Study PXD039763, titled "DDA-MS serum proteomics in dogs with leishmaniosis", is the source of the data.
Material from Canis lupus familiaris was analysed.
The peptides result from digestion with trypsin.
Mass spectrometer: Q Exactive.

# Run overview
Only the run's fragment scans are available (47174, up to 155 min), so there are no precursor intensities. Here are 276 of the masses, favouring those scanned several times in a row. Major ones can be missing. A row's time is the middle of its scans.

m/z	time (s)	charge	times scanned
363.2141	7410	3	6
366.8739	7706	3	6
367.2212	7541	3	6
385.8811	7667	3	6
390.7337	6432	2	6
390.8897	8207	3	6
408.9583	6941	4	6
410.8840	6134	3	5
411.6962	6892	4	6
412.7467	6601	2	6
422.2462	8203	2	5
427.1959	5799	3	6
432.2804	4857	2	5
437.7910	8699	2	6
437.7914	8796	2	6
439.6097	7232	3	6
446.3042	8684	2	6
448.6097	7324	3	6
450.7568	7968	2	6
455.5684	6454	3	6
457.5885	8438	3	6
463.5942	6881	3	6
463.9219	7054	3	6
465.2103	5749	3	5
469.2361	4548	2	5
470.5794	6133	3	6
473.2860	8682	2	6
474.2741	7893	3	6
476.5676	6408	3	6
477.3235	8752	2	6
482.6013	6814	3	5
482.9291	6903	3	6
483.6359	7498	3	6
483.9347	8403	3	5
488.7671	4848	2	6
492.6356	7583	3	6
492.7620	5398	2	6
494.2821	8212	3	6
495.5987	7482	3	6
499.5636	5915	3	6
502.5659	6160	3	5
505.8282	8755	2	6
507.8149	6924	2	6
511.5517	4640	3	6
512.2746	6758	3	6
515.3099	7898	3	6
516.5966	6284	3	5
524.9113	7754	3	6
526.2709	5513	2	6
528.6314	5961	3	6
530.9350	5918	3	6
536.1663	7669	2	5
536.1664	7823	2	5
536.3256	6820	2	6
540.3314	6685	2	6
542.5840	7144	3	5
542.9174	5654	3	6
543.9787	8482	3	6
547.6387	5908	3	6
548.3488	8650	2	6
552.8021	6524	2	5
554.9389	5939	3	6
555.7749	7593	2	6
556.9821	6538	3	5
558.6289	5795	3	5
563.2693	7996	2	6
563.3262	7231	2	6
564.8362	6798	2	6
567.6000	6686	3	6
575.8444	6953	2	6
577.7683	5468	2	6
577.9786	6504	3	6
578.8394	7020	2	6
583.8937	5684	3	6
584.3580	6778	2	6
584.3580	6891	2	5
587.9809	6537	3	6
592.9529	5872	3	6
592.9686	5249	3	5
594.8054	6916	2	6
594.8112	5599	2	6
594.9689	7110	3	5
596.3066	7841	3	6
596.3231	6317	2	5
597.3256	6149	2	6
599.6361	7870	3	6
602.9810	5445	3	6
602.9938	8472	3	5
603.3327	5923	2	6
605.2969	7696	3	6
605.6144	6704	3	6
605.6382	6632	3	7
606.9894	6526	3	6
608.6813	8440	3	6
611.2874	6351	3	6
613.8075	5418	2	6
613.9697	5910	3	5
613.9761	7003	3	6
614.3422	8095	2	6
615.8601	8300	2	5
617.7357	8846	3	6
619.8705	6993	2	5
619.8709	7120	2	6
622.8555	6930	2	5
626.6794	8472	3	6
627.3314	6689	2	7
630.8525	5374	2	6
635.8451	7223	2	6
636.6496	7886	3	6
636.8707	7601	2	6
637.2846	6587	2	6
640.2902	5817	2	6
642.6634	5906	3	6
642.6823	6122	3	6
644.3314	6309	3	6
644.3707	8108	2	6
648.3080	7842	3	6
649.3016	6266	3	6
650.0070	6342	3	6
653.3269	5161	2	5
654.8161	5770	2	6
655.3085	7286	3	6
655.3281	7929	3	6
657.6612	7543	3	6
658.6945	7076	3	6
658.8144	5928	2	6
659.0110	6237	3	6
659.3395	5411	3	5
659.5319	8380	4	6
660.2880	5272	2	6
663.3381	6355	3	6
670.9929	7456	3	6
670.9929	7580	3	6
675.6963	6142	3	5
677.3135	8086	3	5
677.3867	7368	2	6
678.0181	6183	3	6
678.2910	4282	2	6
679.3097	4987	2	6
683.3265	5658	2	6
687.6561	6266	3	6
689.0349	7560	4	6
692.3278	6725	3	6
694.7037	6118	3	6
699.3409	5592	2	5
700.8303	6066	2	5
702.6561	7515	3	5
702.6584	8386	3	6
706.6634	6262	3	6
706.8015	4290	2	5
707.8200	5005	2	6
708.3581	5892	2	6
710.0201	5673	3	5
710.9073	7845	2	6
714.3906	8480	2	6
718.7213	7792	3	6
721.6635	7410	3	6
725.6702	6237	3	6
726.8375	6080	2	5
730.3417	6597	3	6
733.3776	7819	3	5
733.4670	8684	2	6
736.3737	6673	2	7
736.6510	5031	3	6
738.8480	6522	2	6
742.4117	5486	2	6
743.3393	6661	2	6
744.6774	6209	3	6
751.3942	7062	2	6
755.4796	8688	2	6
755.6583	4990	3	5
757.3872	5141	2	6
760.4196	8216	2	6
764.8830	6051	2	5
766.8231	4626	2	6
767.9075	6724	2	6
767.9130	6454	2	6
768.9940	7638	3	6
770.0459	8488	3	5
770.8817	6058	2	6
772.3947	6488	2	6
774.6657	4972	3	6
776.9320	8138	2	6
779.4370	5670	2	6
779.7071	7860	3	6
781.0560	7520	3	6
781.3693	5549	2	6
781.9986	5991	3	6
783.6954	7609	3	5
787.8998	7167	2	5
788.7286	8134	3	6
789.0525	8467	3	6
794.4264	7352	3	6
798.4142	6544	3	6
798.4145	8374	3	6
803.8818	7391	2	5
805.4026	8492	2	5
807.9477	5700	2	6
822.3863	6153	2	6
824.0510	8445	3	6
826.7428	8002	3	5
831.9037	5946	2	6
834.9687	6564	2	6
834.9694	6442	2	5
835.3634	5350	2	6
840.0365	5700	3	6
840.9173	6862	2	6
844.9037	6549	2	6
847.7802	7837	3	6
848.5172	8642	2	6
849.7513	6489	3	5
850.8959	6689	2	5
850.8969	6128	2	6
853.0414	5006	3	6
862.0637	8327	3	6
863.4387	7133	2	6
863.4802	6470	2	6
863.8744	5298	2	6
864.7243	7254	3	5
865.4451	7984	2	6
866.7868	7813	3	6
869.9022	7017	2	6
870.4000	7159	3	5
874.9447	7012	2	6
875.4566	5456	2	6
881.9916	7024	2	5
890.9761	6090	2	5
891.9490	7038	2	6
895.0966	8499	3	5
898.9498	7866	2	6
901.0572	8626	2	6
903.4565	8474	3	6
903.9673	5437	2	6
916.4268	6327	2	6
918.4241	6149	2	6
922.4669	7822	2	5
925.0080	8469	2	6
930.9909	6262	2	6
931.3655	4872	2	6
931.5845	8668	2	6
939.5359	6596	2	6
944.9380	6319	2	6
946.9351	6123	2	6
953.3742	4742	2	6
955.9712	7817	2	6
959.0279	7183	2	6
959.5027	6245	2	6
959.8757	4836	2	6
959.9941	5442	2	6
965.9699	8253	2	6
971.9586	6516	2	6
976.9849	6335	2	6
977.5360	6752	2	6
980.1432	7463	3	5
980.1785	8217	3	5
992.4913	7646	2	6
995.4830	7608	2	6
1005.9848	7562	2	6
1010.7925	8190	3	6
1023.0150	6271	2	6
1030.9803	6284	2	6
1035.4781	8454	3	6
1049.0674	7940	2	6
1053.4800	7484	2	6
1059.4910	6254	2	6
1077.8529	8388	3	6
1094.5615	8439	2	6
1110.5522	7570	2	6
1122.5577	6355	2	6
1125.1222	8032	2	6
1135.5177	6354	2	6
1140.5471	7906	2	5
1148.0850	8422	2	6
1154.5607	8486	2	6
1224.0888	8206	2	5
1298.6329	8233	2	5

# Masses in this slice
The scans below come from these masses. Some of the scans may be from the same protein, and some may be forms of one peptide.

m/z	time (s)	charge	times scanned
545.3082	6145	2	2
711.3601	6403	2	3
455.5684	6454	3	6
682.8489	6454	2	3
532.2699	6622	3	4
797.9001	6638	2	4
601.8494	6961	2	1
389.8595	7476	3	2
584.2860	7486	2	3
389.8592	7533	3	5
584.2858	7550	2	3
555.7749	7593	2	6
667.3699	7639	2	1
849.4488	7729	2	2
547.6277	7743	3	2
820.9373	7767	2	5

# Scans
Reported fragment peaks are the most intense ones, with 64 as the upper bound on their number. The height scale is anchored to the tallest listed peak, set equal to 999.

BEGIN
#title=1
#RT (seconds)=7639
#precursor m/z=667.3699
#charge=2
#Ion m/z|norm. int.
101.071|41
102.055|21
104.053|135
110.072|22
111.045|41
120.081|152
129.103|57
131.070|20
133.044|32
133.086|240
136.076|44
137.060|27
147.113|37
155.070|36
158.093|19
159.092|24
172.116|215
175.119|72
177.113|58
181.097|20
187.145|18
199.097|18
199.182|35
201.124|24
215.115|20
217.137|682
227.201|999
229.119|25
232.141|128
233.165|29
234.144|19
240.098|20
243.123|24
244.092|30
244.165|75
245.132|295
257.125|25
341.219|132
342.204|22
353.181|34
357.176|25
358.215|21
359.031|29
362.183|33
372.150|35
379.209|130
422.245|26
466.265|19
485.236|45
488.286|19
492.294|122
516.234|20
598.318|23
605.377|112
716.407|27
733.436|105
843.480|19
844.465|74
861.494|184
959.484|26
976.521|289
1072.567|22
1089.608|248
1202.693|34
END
Leading candidate: MLLDQQLLFGR, near certain
Peak labels: imm(Q) = 101.071, imm(M) = 104.053, imm(F) = 120.081, y1-17 = 158.093, y1 = 175.119, int. LD-28 = 201.124, y2-17 = 215.115, a2 = 217.137, int. LD = 229.119, y2 = 232.141, int. DQ = 244.092, b2 = 245.132, int. QQ = 257.125, int. LLD = 342.204, int. LDQ = 357.176, b3 = 358.215, y3-17 = 362.183, int. DQQ = 372.150, y3 = 379.209, int. LDQQ = 485.236, y4 = 492.294, y5 = 605.377, y6-17 = 716.407, y6 = 733.436, y7-17 = 844.465, y7 = 861.494, y8 = 976.521, y9 = 1089.608, y10 = 1202.693

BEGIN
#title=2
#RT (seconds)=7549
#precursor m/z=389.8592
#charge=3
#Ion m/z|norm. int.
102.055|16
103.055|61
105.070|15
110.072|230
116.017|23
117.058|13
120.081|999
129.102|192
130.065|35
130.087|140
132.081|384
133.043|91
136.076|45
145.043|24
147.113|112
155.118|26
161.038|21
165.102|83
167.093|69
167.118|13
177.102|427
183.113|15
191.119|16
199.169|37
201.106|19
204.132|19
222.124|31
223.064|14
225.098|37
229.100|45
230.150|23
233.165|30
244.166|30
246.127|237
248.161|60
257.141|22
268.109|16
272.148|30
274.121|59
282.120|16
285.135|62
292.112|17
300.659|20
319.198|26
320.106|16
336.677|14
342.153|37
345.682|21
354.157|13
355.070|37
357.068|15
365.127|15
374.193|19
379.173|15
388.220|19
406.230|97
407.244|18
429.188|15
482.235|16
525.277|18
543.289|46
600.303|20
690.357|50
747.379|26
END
Leading candidate: [Carbamidomethyl]-FC[Carbamidomethyl]LFHSATK, very likely
Peak labels: imm(H) = 110.072, imm(F) = 120.081, y1-18 = 129.102, y1-17 = 130.087, imm(C(cam)) = 133.043, y1 = 147.113, a1 = 177.102, int. HS = 225.098, y2-18 = 230.150, int. C[Carbamidomethyl]L-28 = 246.127, y2 = 248.161, int. FH-28 = 257.141, y5(2+) = 272.148, int. C[Carbamidomethyl]L = 274.121, int. FH = 285.135, y3 = 319.198, y6-18(2+) = 336.677, y6(2+) = 345.682, b2 = 365.127, y4-18 = 388.220, y4 = 406.230, y8(2+) = 482.235, y5-18 = 525.277, y5 = 543.289, y6 = 690.357

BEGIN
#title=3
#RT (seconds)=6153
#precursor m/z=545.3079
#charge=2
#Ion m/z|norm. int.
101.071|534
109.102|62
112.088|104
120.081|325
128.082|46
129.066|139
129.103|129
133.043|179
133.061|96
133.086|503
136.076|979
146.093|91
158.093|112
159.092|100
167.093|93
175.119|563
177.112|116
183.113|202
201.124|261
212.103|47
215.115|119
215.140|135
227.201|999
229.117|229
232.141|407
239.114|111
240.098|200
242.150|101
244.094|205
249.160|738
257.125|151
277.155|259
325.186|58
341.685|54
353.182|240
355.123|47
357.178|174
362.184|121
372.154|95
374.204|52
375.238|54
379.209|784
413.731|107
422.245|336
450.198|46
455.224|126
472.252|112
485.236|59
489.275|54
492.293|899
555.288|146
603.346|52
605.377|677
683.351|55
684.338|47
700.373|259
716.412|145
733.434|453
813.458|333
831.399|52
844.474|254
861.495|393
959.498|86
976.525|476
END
Against scan 1, this peptide measures about 244.12 Da lighter. Shared peaks include scan 1's y1, y2, y3, y4, y5, y6, y7 and y8.
Leading candidate: LDQQLLFGR, near certain
Peak labels: imm(Q) = 101.071, imm(R-17) = 112.088, imm(F) = 120.081, y1-17 = 158.093, y1 = 175.119, a2 = 201.124, y2-17 = 215.115, b2 = 229.117, y2 = 232.141, int. QL = 242.150, int. DQ = 244.094, int. QQ = 257.125, b3 = 357.178, y3-17 = 362.184, int. DQQ = 372.154, y3 = 379.209, b4 = 485.236, y4 = 492.293, y5 = 605.377, y6-17 = 716.412, y6 = 733.434, y7-17 = 844.474, y7 = 861.495, y8-17 = 959.498, y8 = 976.525

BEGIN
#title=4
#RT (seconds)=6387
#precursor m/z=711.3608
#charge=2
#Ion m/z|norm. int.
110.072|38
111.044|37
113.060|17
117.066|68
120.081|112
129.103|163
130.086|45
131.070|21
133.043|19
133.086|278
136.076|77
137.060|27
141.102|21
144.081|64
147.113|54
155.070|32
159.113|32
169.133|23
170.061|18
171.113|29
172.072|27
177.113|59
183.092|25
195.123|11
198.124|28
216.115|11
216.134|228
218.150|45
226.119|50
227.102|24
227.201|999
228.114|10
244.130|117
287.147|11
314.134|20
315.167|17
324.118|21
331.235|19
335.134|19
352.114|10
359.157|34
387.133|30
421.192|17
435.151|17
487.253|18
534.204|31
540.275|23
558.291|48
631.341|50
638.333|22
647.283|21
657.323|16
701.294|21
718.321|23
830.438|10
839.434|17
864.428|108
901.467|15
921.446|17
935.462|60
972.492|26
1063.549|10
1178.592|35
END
Leading candidate: [Carbamidomethyl]-SVDKAPEC[Carbamidomethyl]FLAK, likely
Peak labels: a1 = 117.066, imm(F) = 120.081, y1-18 = 129.103, y1-17 = 130.086, imm(C(cam)) = 133.043, y1 = 147.113, a2 = 216.134, y2 = 218.150, b2-18 = 226.119, b2 = 244.130, int. DKA = 315.167, y3 = 331.235, b3 = 359.157, int. PEC[Carbamidomethyl] = 387.133, int. C[Carbamidomethyl]FL = 421.192, b4 = 487.253, int. PEC[Carbamidomethyl]F = 534.204, b5-18 = 540.275, b5 = 558.291, y5 = 638.333, int. PEC[Carbamidomethyl]FL = 647.283, int. PEC[Carbamidomethyl]FLA = 718.321, y7 = 864.428, y8 = 935.462, y10 = 1178.592

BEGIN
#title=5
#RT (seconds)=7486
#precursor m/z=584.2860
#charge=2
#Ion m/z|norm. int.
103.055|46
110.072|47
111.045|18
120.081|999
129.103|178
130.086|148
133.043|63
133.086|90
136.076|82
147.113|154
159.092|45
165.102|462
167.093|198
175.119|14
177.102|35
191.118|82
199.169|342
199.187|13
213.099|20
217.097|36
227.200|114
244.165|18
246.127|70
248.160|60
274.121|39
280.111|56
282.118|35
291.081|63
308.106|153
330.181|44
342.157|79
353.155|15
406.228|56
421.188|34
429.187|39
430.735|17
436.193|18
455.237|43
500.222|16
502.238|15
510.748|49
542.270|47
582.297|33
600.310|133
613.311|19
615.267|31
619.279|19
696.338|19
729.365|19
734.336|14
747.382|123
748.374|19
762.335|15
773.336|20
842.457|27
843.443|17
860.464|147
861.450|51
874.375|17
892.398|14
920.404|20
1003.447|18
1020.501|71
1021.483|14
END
The same neutral mass as scan 2, in a different charge state. A modification may sit on another residue here, which would move the fragments between the two sites. Recurring here: that scan's y1, y2 and y4.
Leading candidate: FC[Carbamidomethyl]LFH[Carbamidomethyl]SATK, very likely
Peak labels: imm(H) = 110.072, imm(F) = 120.081, y1-18 = 129.103, y1-17 = 130.086, imm(C(cam)) = 133.043, y1 = 147.113, int. C[Carbamidomethyl]L-28 = 246.127, y2 = 248.160, int. C[Carbamidomethyl]L = 274.121, a2 = 280.111, int. H[Carbamidomethyl]S = 282.118, b2 = 308.106, int. FH[Carbamidomethyl] = 342.157, int. H[Carbamidomethyl]SA = 353.155, y4 = 406.228, b3 = 421.188, int. FH[Carbamidomethyl]S = 429.187, y7(2+) = 430.735, int. LFH[Carbamidomethyl] = 455.237, int. FH[Carbamidomethyl]SA = 500.222, y8-17(2+) = 502.238, y8(2+) = 510.748, int. LFH[Carbamidomethyl]S = 542.270, y5-18 = 582.297, y5 = 600.310, int. C[Carbamidomethyl]LFH[Carbamidomethyl] = 615.267, y6-18 = 729.365, y6 = 747.382, b5 = 762.335, y7-18 = 842.457, y7-17 = 843.443, y7 = 860.464, b7 = 920.404, b8-18 = 1003.447, y8 = 1020.501

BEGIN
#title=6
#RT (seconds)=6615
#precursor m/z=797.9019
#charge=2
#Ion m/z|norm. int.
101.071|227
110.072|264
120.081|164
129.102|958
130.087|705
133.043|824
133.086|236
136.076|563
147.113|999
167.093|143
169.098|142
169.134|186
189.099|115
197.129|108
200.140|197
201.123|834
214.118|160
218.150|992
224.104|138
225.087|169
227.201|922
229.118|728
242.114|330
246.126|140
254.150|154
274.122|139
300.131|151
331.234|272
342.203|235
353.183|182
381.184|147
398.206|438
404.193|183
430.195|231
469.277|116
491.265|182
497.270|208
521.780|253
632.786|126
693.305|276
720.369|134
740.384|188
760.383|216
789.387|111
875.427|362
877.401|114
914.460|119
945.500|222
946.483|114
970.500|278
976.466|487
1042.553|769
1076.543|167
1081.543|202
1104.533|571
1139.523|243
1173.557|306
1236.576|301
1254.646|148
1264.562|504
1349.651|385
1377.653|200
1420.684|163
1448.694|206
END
Leading candidate: DLLFRDDTQC[Carbamidomethyl]LAK, near certain
Peak labels: imm(Q) = 101.071, imm(F) = 120.081, y1-18 = 129.102, y1-17 = 130.087, imm(C(cam)) = 133.043, y1 = 147.113, y2-18 = 200.140, a2 = 201.123, y2 = 218.150, b2 = 229.118, int. C[Carbamidomethyl]L-28 = 246.126, int. C[Carbamidomethyl]L = 274.122, y3 = 331.234, b3 = 342.203, y4 = 491.265, b10(2+) = 632.786, y6 = 720.369, y12(2+) = 740.384, parent-17(2+) = 789.387, b7 = 875.427, b8 = 976.466, a9 = 1076.543, b9 = 1104.533, y10-17 = 1236.576, b10 = 1264.562, y11-17 = 1349.651, b11 = 1377.653, a12 = 1420.684, b12 = 1448.694

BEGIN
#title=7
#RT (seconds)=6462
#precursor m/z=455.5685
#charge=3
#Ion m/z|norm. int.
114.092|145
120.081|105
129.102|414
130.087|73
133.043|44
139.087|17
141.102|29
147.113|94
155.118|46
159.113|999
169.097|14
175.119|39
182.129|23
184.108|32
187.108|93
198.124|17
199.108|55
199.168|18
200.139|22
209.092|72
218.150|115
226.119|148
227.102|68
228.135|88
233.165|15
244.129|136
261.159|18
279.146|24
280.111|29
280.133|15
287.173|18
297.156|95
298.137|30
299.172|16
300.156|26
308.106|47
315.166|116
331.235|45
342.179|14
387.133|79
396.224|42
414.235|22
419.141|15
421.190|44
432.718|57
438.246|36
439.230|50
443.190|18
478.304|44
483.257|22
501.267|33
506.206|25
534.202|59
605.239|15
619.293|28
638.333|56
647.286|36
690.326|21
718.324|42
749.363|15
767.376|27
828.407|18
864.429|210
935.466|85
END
Leading candidate: SVDKAPEC[Carbamidomethyl]FLAK, near certain
Peak labels: imm(F) = 120.081, y1-18 = 129.102, y1-17 = 130.087, imm(C(cam)) = 133.043, y1 = 147.113, a2 = 159.113, b2-18 = 169.097, b2 = 187.108, int. PE-28 = 199.108, y2-18 = 200.139, int. PE-18 = 209.092, y2 = 218.150, int. PE = 227.102, int. FL-28 = 233.165, int. DK = 244.129, int. FL = 261.159, int. C[Carbamidomethyl]F-28 = 280.111, int. C[Carbamidomethyl]F = 308.106, int. DKA = 315.166, y3 = 331.235, int. PEC[Carbamidomethyl] = 387.133, int. VDKA = 414.235, int. C[Carbamidomethyl]FL = 421.190, y7(2+) = 432.718, y4 = 478.304, b5-18 = 483.257, b5 = 501.267, int. PEC[Carbamidomethyl]F = 534.202, y5 = 638.333, int. PEC[Carbamidomethyl]FL = 647.286, int. PEC[Carbamidomethyl]FLA = 718.324, y6-18 = 749.363, y6 = 767.376, y7 = 864.429, y8 = 935.466

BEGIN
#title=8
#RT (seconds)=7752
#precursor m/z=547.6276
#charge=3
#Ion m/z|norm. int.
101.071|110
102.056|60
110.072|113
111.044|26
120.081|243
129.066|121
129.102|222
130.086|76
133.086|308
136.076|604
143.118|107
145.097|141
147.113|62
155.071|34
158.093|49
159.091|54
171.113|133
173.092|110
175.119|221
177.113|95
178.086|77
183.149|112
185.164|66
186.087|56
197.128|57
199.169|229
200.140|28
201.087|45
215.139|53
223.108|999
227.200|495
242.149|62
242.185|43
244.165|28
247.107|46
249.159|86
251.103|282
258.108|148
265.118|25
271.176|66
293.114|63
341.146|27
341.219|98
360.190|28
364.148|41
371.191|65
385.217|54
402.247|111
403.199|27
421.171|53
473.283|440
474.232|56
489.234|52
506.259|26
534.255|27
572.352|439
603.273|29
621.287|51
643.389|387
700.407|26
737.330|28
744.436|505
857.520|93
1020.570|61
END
Leading candidate: SYLGAEYITAVANLR, near certain
Peak labels: int. GA-28 = 101.071, imm(E) = 102.056, int. GA = 129.066, imm(Y) = 136.076, int. LG-28 = 143.118, int. TA-28 = 145.097, y1-17 = 158.093, int. LG = 171.113, int. TA = 173.092, y1 = 175.119, int. AN = 186.087, int. IT-18 = 197.128, int. AE = 201.087, int. IT = 215.139, a2 = 223.108, int. LGA = 242.149, b2 = 251.103, int. GAE = 258.108, int. EY-28 = 265.118, y2-17 = 271.176, int. EY = 293.114, int. AEY = 364.148, int. LGAE = 371.191, y3-17 = 385.217, y3 = 402.247, b4-18 = 403.199, int. GAEY = 421.171, y4 = 473.283, b5-18 = 474.232, y5 = 572.352, b6-18 = 603.273, b6 = 621.287, y6 = 643.389, y7 = 744.436, y8 = 857.520

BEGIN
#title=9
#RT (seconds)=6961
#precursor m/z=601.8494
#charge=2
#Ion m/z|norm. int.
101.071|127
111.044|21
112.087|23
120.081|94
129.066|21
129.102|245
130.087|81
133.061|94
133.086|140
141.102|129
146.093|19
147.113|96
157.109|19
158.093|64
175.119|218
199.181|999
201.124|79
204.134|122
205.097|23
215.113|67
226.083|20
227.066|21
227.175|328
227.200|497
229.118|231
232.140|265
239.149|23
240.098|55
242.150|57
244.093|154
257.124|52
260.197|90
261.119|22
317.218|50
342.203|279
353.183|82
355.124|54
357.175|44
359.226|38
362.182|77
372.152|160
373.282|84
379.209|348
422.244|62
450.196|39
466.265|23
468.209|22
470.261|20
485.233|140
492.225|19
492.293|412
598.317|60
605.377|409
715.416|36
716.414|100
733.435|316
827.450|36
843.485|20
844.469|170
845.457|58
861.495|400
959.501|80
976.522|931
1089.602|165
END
Against scan 3, this peptide measures about 113.08 Da heavier. Recurring here: that scan's y1, y2, y3, y4, y5, y6, y7 and y8. Shifted by that mass: scan 3's b2 to 342.203 (b3 here), b3 to 470.261 (b4 here), b4 to 598.317 (b5 here).
Leading candidate: LLDQQLLFGR, near certain
Peak labels: imm(Q) = 101.071, imm(R-17) = 112.087, imm(F) = 120.081, y1-18 = 157.109, y1-17 = 158.093, y1 = 175.119, a2 = 199.181, int. LD-28 = 201.124, int. FG = 205.097, y2-17 = 215.113, b2 = 227.175, int. LD = 229.118, y2 = 232.140, int. QL = 242.150, int. DQ = 244.093, int. QQ = 257.124, b3 = 342.203, int. LDQ = 357.175, y3-17 = 362.182, int. DQQ = 372.152, y3 = 379.209, b4 = 470.261, int. LDQQ = 485.233, y4 = 492.293, b5 = 598.317, y5 = 605.377, y6-17 = 716.414, y6 = 733.435, y7-17 = 844.469, y7 = 861.495, y8-17 = 959.501, y8 = 976.522, y9 = 1089.602

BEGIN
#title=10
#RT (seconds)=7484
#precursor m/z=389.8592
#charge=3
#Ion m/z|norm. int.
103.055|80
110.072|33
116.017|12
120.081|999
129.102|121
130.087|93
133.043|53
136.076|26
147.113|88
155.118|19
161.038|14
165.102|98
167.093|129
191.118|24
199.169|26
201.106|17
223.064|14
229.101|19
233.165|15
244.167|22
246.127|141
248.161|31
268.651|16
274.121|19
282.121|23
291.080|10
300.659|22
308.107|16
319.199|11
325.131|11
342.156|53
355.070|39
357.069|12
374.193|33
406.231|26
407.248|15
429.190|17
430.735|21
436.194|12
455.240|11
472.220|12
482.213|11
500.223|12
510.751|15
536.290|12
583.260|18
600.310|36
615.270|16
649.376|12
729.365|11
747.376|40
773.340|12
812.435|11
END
Same precursor as scan 2. A modification may sit on another residue here, which would move the fragments between the two sites. The peaks in common include scan 2's y1, y2, y3 and y4.
Leading candidate: FC[Carbamidomethyl]LFH[Carbamidomethyl]SATK, very likely
Peak labels: imm(H) = 110.072, imm(F) = 120.081, y1-18 = 129.102, y1-17 = 130.087, imm(C(cam)) = 133.043, y1 = 147.113, int. C[Carbamidomethyl]L-28 = 246.127, y2 = 248.161, int. C[Carbamidomethyl]L = 274.121, int. H[Carbamidomethyl]S = 282.121, y5(2+) = 300.659, b2 = 308.107, y3 = 319.199, int. FH[Carbamidomethyl] = 342.156, y6(2+) = 374.193, y4 = 406.231, int. FH[Carbamidomethyl]S = 429.190, y7(2+) = 430.735, int. LFH[Carbamidomethyl] = 455.240, int. FH[Carbamidomethyl]SA = 500.223, y8(2+) = 510.751, y5 = 600.310, int. C[Carbamidomethyl]LFH[Carbamidomethyl] = 615.270, y6-18 = 729.365, y6 = 747.376

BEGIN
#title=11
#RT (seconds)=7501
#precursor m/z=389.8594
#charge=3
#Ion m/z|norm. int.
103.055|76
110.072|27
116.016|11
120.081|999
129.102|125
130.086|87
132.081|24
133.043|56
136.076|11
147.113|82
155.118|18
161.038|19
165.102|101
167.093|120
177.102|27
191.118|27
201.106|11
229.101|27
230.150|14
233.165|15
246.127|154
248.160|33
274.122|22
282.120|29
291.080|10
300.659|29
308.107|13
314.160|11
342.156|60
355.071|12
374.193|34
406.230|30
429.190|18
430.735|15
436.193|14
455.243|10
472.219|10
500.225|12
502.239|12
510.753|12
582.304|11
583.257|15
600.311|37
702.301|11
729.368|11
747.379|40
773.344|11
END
Same precursor as scan 2. A modification may sit on another residue here, which would move the fragments between the two sites. Recurring here: that scan's y1, y2 and y4.
Leading candidate: FC[Carbamidomethyl]LFH[Carbamidomethyl]SATK, very likely
Peak labels: imm(H) = 110.072, imm(F) = 120.081, y1-18 = 129.102, y1-17 = 130.086, imm(C(cam)) = 133.043, y1 = 147.113, y2-18 = 230.150, int. C[Carbamidomethyl]L-28 = 246.127, y2 = 248.160, int. C[Carbamidomethyl]L = 274.122, int. H[Carbamidomethyl]S = 282.120, y5(2+) = 300.659, b2 = 308.107, int. FH[Carbamidomethyl]-28 = 314.160, int. FH[Carbamidomethyl] = 342.156, y6(2+) = 374.193, y4 = 406.230, int. FH[Carbamidomethyl]S = 429.190, y7(2+) = 430.735, int. LFH[Carbamidomethyl] = 455.243, int. FH[Carbamidomethyl]SA = 500.225, y8-17(2+) = 502.239, y8(2+) = 510.753, y5-18 = 582.304, y5 = 600.311, y6-18 = 729.368, y6 = 747.379

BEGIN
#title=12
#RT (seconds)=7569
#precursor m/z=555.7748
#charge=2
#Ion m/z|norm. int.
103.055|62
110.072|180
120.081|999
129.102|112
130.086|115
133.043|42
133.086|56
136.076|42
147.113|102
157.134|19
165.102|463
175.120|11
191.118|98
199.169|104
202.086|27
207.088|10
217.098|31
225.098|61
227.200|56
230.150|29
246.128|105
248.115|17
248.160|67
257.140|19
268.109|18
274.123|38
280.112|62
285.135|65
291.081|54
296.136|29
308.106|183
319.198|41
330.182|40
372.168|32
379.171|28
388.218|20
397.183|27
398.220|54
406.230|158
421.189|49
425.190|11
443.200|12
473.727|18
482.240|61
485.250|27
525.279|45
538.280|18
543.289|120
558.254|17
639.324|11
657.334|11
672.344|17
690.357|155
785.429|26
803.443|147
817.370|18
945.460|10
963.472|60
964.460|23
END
Relative to scan 2, this peptide measures about 57.02 Da lighter. The peaks in common include that scan's y1, y2, y3, y4, y5, y6 and y8(2+). Moved by the same mass: that scan's b2 to 308.106.
Leading candidate: FC[Carbamidomethyl]LFHSATK, near certain
Peak labels: imm(H) = 110.072, imm(F) = 120.081, y1-18 = 129.102, y1-17 = 130.086, imm(C(cam)) = 133.043, y1 = 147.113, int. HS-18 = 207.088, int. HS = 225.098, y2-18 = 230.150, int. C[Carbamidomethyl]L-28 = 246.128, y2 = 248.160, int. FH-28 = 257.140, int. C[Carbamidomethyl]L = 274.123, a2 = 280.112, int. FH = 285.135, int. HSA = 296.136, b2 = 308.106, y3 = 319.198, int. FHS = 372.168, y4-18 = 388.218, int. HSAT = 397.183, int. LFH = 398.220, y4 = 406.230, b3 = 421.189, int. FHSA = 443.200, y8-17(2+) = 473.727, y8(2+) = 482.240, int. LFHS = 485.250, y5-18 = 525.279, y5 = 543.289, int. C[Carbamidomethyl]LFH = 558.254, y6-18 = 672.344, y6 = 690.357, y7-18 = 785.429, y7 = 803.443, y8-18 = 945.460, y8 = 963.472

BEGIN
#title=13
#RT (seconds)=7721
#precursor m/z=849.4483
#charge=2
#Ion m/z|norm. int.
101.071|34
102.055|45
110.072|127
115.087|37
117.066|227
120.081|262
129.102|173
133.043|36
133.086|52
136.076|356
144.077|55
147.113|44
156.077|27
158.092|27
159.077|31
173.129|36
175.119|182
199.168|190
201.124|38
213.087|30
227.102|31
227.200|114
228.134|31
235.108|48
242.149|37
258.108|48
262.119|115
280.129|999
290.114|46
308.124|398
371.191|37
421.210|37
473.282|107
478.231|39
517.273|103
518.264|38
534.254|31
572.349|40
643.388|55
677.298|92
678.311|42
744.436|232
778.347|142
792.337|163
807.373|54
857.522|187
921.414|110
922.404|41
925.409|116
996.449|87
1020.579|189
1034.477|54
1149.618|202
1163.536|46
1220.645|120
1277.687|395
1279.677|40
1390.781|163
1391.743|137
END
Compared with scan 8, the neutral mass is about 57.02 Da heavier. Recurring here: scan 8's y1, y4, y5, y6, y7 and y8. Moved by the same mass: that scan's b2 to 308.124, b6 to 678.311.
Leading candidate: [Carbamidomethyl]-SYLGAEYITAVANLR, likely
Peak labels: imm(E) = 102.055, a1 = 117.066, imm(Y) = 136.076, y1-17 = 158.092, y1 = 175.119, int. NL = 228.134, int. LGA = 242.149, int. GAE = 258.108, a2 = 280.129, b2-18 = 290.114, b2 = 308.124, int. LGAE = 371.191, b3 = 421.210, y4 = 473.282, b4 = 478.231, y5 = 572.349, y6 = 643.388, b6 = 678.311, y7 = 744.436, y8 = 857.522, y9 = 1020.579, y10 = 1149.618, y12 = 1277.687, y13 = 1390.781

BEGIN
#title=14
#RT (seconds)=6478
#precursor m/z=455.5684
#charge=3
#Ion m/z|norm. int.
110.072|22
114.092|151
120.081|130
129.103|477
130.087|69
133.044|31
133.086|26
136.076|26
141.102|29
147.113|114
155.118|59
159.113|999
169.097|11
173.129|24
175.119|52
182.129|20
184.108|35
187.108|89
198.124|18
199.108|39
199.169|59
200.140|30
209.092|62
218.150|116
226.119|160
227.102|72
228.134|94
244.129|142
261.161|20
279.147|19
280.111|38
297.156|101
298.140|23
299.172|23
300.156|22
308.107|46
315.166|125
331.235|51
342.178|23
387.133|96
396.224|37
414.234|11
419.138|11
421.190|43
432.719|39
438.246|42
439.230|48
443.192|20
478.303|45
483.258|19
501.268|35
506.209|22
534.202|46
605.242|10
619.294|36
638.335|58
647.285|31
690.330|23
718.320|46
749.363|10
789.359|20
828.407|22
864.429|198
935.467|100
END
Same precursor as scan 7 and at about the same time. The peaks in common include scan 7's y1, y2, y3, y4, y5, y7, y7(2+) and y8.
Leading candidate: SVDKAPEC[Carbamidomethyl]FLAK, near certain
Peak labels: imm(F) = 120.081, y1-18 = 129.103, y1-17 = 130.087, imm(C(cam)) = 133.044, y1 = 147.113, a2 = 159.113, b2-18 = 169.097, b2 = 187.108, int. PE-28 = 199.108, y2-18 = 200.140, int. PE-18 = 209.092, y2 = 218.150, int. PE = 227.102, int. DK = 244.129, int. FL = 261.161, int. C[Carbamidomethyl]F-28 = 280.111, int. APE = 298.140, int. C[Carbamidomethyl]F = 308.107, int. DKA = 315.166, y3 = 331.235, int. PEC[Carbamidomethyl] = 387.133, int. VDKA = 414.234, int. C[Carbamidomethyl]FL = 421.190, y7(2+) = 432.719, y4 = 478.303, b5-18 = 483.258, b5 = 501.268, int. PEC[Carbamidomethyl]F = 534.202, y5 = 638.335, int. PEC[Carbamidomethyl]FL = 647.285, int. PEC[Carbamidomethyl]FLA = 718.320, y6-18 = 749.363, y7 = 864.429, y8 = 935.467

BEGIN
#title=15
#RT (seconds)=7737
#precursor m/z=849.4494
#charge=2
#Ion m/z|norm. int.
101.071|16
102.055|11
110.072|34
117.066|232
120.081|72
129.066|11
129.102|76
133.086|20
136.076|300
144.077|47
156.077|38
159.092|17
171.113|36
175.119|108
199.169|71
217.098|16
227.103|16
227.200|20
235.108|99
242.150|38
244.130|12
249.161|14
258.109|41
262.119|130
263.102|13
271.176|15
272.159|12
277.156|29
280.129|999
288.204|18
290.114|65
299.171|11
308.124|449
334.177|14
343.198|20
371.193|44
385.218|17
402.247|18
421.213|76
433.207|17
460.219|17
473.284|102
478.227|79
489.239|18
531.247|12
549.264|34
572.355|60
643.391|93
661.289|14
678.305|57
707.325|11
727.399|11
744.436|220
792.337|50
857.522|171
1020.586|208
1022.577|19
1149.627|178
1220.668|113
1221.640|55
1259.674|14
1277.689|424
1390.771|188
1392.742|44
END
Against scan 8, the neutral mass is about 57.02 Da heavier. The peaks in common include that scan's y1, y3, y4, y5, y6, y7 and y8. Moved by the same mass: that scan's b2 to 308.124, b6 to 678.305.
Leading candidate: [Carbamidomethyl]-SYLGAEYITAVANLR, likely
Peak labels: int. GA-28 = 101.071, imm(E) = 102.055, a1 = 117.066, int. GA = 129.066, imm(Y) = 136.076, int. LG = 171.113, y1 = 175.119, int. LGA = 242.150, int. YL-28 = 249.161, int. GAE = 258.109, y2-17 = 271.176, int. TAV = 272.159, int. YL = 277.156, a2 = 280.129, y2 = 288.204, b2-18 = 290.114, int. ANL = 299.171, b2 = 308.124, int. YLG = 334.177, int. TAVA = 343.198, int. LGAE = 371.193, y3-17 = 385.218, y3 = 402.247, b3 = 421.213, b4-18 = 460.219, y4 = 473.284, b4 = 478.227, b5 = 549.264, y5 = 572.355, y6 = 643.391, b6 = 678.305, y7 = 744.436, y8 = 857.522, y9 = 1020.586, y10 = 1149.627, y11 = 1220.668, y12-18 = 1259.674, y12 = 1277.689, y13 = 1390.771

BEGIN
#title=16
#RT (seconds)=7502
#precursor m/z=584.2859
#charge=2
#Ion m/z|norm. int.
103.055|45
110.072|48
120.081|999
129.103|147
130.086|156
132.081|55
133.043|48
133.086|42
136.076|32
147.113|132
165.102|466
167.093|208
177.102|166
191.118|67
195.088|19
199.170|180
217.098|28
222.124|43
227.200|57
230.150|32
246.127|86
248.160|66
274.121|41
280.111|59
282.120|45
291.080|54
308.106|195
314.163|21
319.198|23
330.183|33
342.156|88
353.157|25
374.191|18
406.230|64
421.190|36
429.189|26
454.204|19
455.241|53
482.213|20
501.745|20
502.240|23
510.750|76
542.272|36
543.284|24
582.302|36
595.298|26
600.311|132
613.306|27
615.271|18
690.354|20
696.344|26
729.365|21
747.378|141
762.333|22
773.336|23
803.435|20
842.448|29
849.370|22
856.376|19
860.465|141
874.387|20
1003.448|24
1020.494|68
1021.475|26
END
The same precursor as scan 5 and at about the same time. Recurring here: that scan's y1, y2, y4, y5, y6, y7, y8 and y8(2+).
Leading candidate: FC[Carbamidomethyl]LFH[Carbamidomethyl]SATK, likely
Peak labels: imm(H) = 110.072, imm(F) = 120.081, y1-18 = 129.103, y1-17 = 130.086, imm(C(cam)) = 133.043, y1 = 147.113, y2-18 = 230.150, int. C[Carbamidomethyl]L-28 = 246.127, y2 = 248.160, int. C[Carbamidomethyl]L = 274.121, a2 = 280.111, int. H[Carbamidomethyl]S = 282.120, b2 = 308.106, int. FH[Carbamidomethyl]-28 = 314.163, y3 = 319.198, int. FH[Carbamidomethyl] = 342.156, int. H[Carbamidomethyl]SA = 353.157, y6(2+) = 374.191, y4 = 406.230, b3 = 421.190, int. FH[Carbamidomethyl]S = 429.189, int. H[Carbamidomethyl]SAT = 454.204, int. LFH[Carbamidomethyl] = 455.241, y8-18(2+) = 501.745, y8-17(2+) = 502.240, y8(2+) = 510.750, int. LFH[Carbamidomethyl]S = 542.272, y5-18 = 582.302, y5 = 600.311, int. C[Carbamidomethyl]LFH[Carbamidomethyl] = 615.271, y6-18 = 729.365, y6 = 747.378, b5 = 762.333, y7-18 = 842.448, b6 = 849.370, y7 = 860.465, b8-18 = 1003.448, y8 = 1020.494

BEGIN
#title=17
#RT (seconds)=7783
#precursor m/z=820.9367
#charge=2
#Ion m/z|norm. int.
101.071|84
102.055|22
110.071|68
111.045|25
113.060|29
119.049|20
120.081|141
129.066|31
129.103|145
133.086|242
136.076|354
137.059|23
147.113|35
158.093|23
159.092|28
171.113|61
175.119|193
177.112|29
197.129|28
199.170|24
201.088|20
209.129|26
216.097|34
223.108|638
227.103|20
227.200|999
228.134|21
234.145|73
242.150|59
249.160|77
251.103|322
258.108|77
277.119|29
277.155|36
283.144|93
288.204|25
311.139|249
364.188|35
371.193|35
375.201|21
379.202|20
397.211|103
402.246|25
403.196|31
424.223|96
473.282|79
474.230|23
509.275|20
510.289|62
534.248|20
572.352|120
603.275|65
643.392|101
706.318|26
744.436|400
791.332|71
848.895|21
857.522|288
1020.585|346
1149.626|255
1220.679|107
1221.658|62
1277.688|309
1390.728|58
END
Same neutral mass as scan 8, at another charge. Recurring here: scan 8's b2, y1, y3, y4, y5, y6, y7 and y8.
Leading candidate: SYLGAEYITAVANLR, near certain
Peak labels: int. GA-28 = 101.071, imm(E) = 102.055, int. GA = 129.066, imm(Y) = 136.076, y1-17 = 158.093, int. LG = 171.113, y1 = 175.119, int. AE = 201.088, a2 = 223.108, int. NL = 228.134, int. LGA = 242.150, int. YL-28 = 249.160, b2 = 251.103, int. GAE = 258.108, int. YL = 277.155, y2 = 288.204, b3 = 364.188, int. LGAE = 371.193, y3 = 402.246, b4-18 = 403.196, y4 = 473.282, b5-18 = 474.230, y5 = 572.352, b6-18 = 603.275, y6 = 643.392, y7 = 744.436, y8 = 857.522, y9 = 1020.585, y10 = 1149.626, y12 = 1277.688

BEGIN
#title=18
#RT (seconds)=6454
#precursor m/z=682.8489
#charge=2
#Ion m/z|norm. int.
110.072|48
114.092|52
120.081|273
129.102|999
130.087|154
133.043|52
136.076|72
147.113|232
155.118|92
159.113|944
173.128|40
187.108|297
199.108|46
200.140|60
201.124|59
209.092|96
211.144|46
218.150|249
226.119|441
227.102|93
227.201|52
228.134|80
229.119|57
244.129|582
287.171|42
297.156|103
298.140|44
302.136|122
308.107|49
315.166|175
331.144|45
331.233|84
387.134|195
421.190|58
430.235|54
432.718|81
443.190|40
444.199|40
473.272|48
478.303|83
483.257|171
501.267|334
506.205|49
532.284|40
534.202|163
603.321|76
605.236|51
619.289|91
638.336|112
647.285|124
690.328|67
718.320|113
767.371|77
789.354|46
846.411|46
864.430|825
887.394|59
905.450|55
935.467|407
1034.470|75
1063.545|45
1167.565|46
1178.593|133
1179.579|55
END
Same neutral mass as scan 14, at another charge and at about the same time. Recurring here: that scan's y1, y2, y3, y4, y5, y7, y7(2+) and y8.
Leading candidate: SVDKAPEC[Carbamidomethyl]FLAK, near certain
Peak labels: imm(F) = 120.081, y1-18 = 129.102, y1-17 = 130.087, imm(C(cam)) = 133.043, y1 = 147.113, a2 = 159.113, b2 = 187.108, int. PE-28 = 199.108, y2-18 = 200.140, y2-17 = 201.124, int. PE-18 = 209.092, y2 = 218.150, int. PE = 227.102, int. DK = 244.129, int. APE = 298.140, b3 = 302.136, int. C[Carbamidomethyl]F = 308.107, int. DKA = 315.166, y3 = 331.233, int. PEC[Carbamidomethyl] = 387.134, int. C[Carbamidomethyl]FL = 421.190, b4 = 430.235, y7(2+) = 432.718, b8(2+) = 444.199, a5 = 473.272, y4 = 478.303, b5-18 = 483.257, b5 = 501.267, y9(2+) = 532.284, int. PEC[Carbamidomethyl]F = 534.202, y5 = 638.336, int. PEC[Carbamidomethyl]FL = 647.285, int. PEC[Carbamidomethyl]FLA = 718.320, y6 = 767.371, y7-18 = 846.411, y7 = 864.430, b8 = 887.394, y8 = 935.467, b9 = 1034.470, y10 = 1178.593

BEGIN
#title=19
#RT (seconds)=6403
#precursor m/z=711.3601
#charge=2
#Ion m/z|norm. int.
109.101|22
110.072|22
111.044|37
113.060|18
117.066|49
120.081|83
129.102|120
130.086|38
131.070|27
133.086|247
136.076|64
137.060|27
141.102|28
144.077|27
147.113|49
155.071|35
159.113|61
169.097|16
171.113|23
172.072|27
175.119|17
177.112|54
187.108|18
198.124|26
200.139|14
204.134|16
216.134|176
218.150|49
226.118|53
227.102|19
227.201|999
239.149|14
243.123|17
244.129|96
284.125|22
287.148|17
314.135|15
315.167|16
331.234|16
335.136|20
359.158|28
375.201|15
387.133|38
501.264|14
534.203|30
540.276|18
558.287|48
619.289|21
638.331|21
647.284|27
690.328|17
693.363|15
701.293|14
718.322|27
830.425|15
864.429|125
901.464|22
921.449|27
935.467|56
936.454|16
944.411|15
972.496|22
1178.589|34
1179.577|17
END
Compared with scan 7, this peptide measures about 57.02 Da heavier. The peaks in common include scan 7's y1, y2, y3, y5, y7 and y8. Moved by the same mass: that scan's b2 to 244.129, b5 to 558.287.
Leading candidate: [Carbamidomethyl]-SVDKAPEC[Carbamidomethyl]FLAK, likely
Peak labels: a1 = 117.066, imm(F) = 120.081, y1-18 = 129.102, y1-17 = 130.086, y1 = 147.113, y2-18 = 200.139, a2 = 216.134, y2 = 218.150, b2-18 = 226.118, b2 = 244.129, int. DKA = 315.167, y3 = 331.234, b3 = 359.158, int. PEC[Carbamidomethyl] = 387.133, int. PEC[Carbamidomethyl]F = 534.203, b5-18 = 540.276, b5 = 558.287, y5 = 638.331, int. PEC[Carbamidomethyl]FL = 647.284, int. PEC[Carbamidomethyl]FLA = 718.322, y7 = 864.429, y8 = 935.467, b8 = 944.411, y10 = 1178.589

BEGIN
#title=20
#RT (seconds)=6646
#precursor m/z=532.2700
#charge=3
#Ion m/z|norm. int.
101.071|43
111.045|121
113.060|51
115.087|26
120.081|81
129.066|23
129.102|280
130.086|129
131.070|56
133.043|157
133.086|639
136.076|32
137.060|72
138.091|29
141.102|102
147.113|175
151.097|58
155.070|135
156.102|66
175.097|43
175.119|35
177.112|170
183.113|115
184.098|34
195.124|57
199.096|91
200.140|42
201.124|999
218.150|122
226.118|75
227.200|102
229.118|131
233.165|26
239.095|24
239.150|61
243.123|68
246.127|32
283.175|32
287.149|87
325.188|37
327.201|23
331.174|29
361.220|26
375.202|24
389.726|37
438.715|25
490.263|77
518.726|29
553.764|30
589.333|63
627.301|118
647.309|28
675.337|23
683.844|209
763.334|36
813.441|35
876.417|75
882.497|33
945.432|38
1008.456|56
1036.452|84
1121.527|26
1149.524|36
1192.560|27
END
The same neutral mass as scan 6, at another charge. Shared peaks include that scan's b2, y1 and y2.
Leading candidate: DLLFRDDTQC[Carbamidomethyl]LAK, very likely
Peak labels: imm(Q) = 101.071, imm(F) = 120.081, y1-18 = 129.102, y1-17 = 130.086, imm(C(cam)) = 133.043, y1 = 147.113, y2-18 = 200.140, a2 = 201.124, y2 = 218.150, b2 = 229.118, y9(2+) = 553.764, y10(2+) = 627.301, y11-17(2+) = 675.337, y11(2+) = 683.844

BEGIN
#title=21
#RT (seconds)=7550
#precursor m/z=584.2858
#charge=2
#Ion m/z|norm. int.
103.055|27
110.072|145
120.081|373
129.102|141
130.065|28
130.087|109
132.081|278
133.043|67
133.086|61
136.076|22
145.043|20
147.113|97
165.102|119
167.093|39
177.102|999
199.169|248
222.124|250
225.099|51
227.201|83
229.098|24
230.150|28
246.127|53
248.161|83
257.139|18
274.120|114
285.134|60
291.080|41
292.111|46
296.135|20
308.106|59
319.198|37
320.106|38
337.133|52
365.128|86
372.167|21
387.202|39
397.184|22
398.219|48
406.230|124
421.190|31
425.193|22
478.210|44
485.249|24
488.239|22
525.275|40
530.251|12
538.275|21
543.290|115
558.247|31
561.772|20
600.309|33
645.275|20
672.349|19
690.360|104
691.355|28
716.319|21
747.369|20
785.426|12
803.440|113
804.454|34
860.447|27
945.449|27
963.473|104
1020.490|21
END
The same precursor as scan 5. A modification may sit on another residue here, which would move the fragments between the two sites. Recurring here: scan 5's y1, y2 and y4.
Leading candidate: [Carbamidomethyl]-FC[Carbamidomethyl]LFHSATK, likely
Peak labels: imm(H) = 110.072, imm(F) = 120.081, y1-18 = 129.102, y1-17 = 130.087, imm(C(cam)) = 133.043, y1 = 147.113, a1 = 177.102, int. HS = 225.099, y2-18 = 230.150, int. C[Carbamidomethyl]L-28 = 246.127, y2 = 248.161, int. FH-28 = 257.139, int. C[Carbamidomethyl]L = 274.120, int. FH = 285.134, int. HSA = 296.135, y3 = 319.198, a2 = 337.133, b2 = 365.128, int. FHS = 372.167, int. HSAT = 397.184, int. LFH = 398.219, y4 = 406.230, int. C[Carbamidomethyl]LF = 421.190, b6(2+) = 425.193, b3 = 478.210, int. LFHS = 485.249, y5-18 = 525.275, y5 = 543.290, int. C[Carbamidomethyl]LFH = 558.247, y6-18 = 672.349, y6 = 690.360, y7-18 = 785.426, y7 = 803.440, y8 = 963.473

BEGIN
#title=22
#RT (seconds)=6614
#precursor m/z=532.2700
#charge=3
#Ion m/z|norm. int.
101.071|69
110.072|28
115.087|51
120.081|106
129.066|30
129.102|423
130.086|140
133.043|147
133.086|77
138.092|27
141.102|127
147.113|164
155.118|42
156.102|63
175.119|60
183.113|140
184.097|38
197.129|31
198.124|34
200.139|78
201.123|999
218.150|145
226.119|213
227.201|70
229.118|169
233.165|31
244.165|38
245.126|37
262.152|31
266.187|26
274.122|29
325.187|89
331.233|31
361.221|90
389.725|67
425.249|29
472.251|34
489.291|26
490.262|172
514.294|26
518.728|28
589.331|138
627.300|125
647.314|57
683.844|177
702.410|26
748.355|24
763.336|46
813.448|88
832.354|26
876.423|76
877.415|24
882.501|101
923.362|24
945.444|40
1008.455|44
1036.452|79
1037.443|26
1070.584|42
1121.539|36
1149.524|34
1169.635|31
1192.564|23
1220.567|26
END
Same precursor as scan 20. The peaks in common include scan 20's b2, y1, y2, y10(2+) and y11(2+).
Leading candidate: DLLFRDDTQC[Carbamidomethyl]LAK, very likely
Peak labels: imm(Q) = 101.071, imm(F) = 120.081, y1-18 = 129.102, y1-17 = 130.086, imm(C(cam)) = 133.043, y1 = 147.113, y2-18 = 200.139, a2 = 201.123, y2 = 218.150, b2 = 229.118, y3 = 331.233, y10(2+) = 627.300, y11(2+) = 683.844

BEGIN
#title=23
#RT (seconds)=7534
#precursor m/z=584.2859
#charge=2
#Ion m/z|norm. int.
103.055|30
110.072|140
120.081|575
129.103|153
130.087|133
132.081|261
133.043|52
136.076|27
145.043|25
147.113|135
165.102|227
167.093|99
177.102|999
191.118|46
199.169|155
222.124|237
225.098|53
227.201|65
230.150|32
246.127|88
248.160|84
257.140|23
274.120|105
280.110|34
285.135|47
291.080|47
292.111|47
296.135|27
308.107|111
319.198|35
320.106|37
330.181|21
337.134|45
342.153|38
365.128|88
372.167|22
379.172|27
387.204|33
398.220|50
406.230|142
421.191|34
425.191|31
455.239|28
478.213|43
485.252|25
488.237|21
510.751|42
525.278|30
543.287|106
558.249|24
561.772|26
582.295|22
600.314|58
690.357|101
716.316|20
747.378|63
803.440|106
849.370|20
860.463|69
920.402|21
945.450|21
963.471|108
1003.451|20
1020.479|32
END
Leading candidate: FC[Carbamidomethyl]LFH[Carbamidomethyl]SATK, toss-up; else [Carbamidomethyl]-FC[Carbamidomethyl]LFHSATK, long shot
Localization is not certain.
Peak labels (first sequence): imm(H) = 110.072, imm(F) = 120.081, y1-18 = 129.103, y1-17 = 130.087, imm(C(cam)) = 133.043, y1 = 147.113, y2-18 = 230.150, y2 = 248.160, a2 = 280.110, b2 = 308.107, y3 = 319.198, y4 = 406.230, b3 = 421.191, b6(2+) = 425.191, int. LFH[Carbamidomethyl] = 455.239, y8(2+) = 510.751, y5-18 = 582.295, y5 = 600.314, y6 = 747.378, b6 = 849.370, y7 = 860.463, b7 = 920.402, b8-18 = 1003.451

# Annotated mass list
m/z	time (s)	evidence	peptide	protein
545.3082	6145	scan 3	LDQQLLFGR	INHCA
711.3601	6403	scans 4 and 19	[Carbamidomethyl]-SVDKAPEC[Carbamidomethyl]FLAK (uncertain)	INHCA, if the peptide is right
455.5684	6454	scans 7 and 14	SVDKAPEC[Carbamidomethyl]FLAK	INHCA
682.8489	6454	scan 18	SVDKAPEC[Carbamidomethyl]FLAK	INHCA
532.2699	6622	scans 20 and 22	DLLFRDDTQC[Carbamidomethyl]LAK	INHCA
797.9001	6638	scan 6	DLLFRDDTQC[Carbamidomethyl]LAK	INHCA
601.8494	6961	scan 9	LLDQQLLFGR	INHCA
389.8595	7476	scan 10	FC[Carbamidomethyl]LFH[Carbamidomethyl]SATK	INHCA
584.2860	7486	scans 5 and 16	FC[Carbamidomethyl]LFH[Carbamidomethyl]SATK	INHCA
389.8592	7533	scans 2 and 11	FC[Carbamidomethyl]LFH[Carbamidomethyl]SATK	INHCA
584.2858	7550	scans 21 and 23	[Carbamidomethyl]-FC[Carbamidomethyl]LFHSATK (uncertain)	INHCA, if the peptide is right
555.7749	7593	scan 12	FC[Carbamidomethyl]LFHSATK	INHCA
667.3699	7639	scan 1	MLLDQQLLFGR	INHCA
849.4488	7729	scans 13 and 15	[Carbamidomethyl]-SYLGAEYITAVANLR (uncertain)	INHCA, if the peptide is right
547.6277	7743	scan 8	SYLGAEYITAVANLR	INHCA
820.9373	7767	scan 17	SYLGAEYITAVANLR	INHCA

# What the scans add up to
- Scans 1, 2, 3, 5, 6, 7, 8, 9, 10, 11, 12, 14, 17, 18, 20 and 22: 7 peptides of Serotransferrin (INHCA, A0A8C0TKF4). These scans cover residues 647-658, 677-687, 696-717 and 726-740 of its 756 residues. Scans 4, 13, 15, 16, 19, 21 and 23 may belong here too.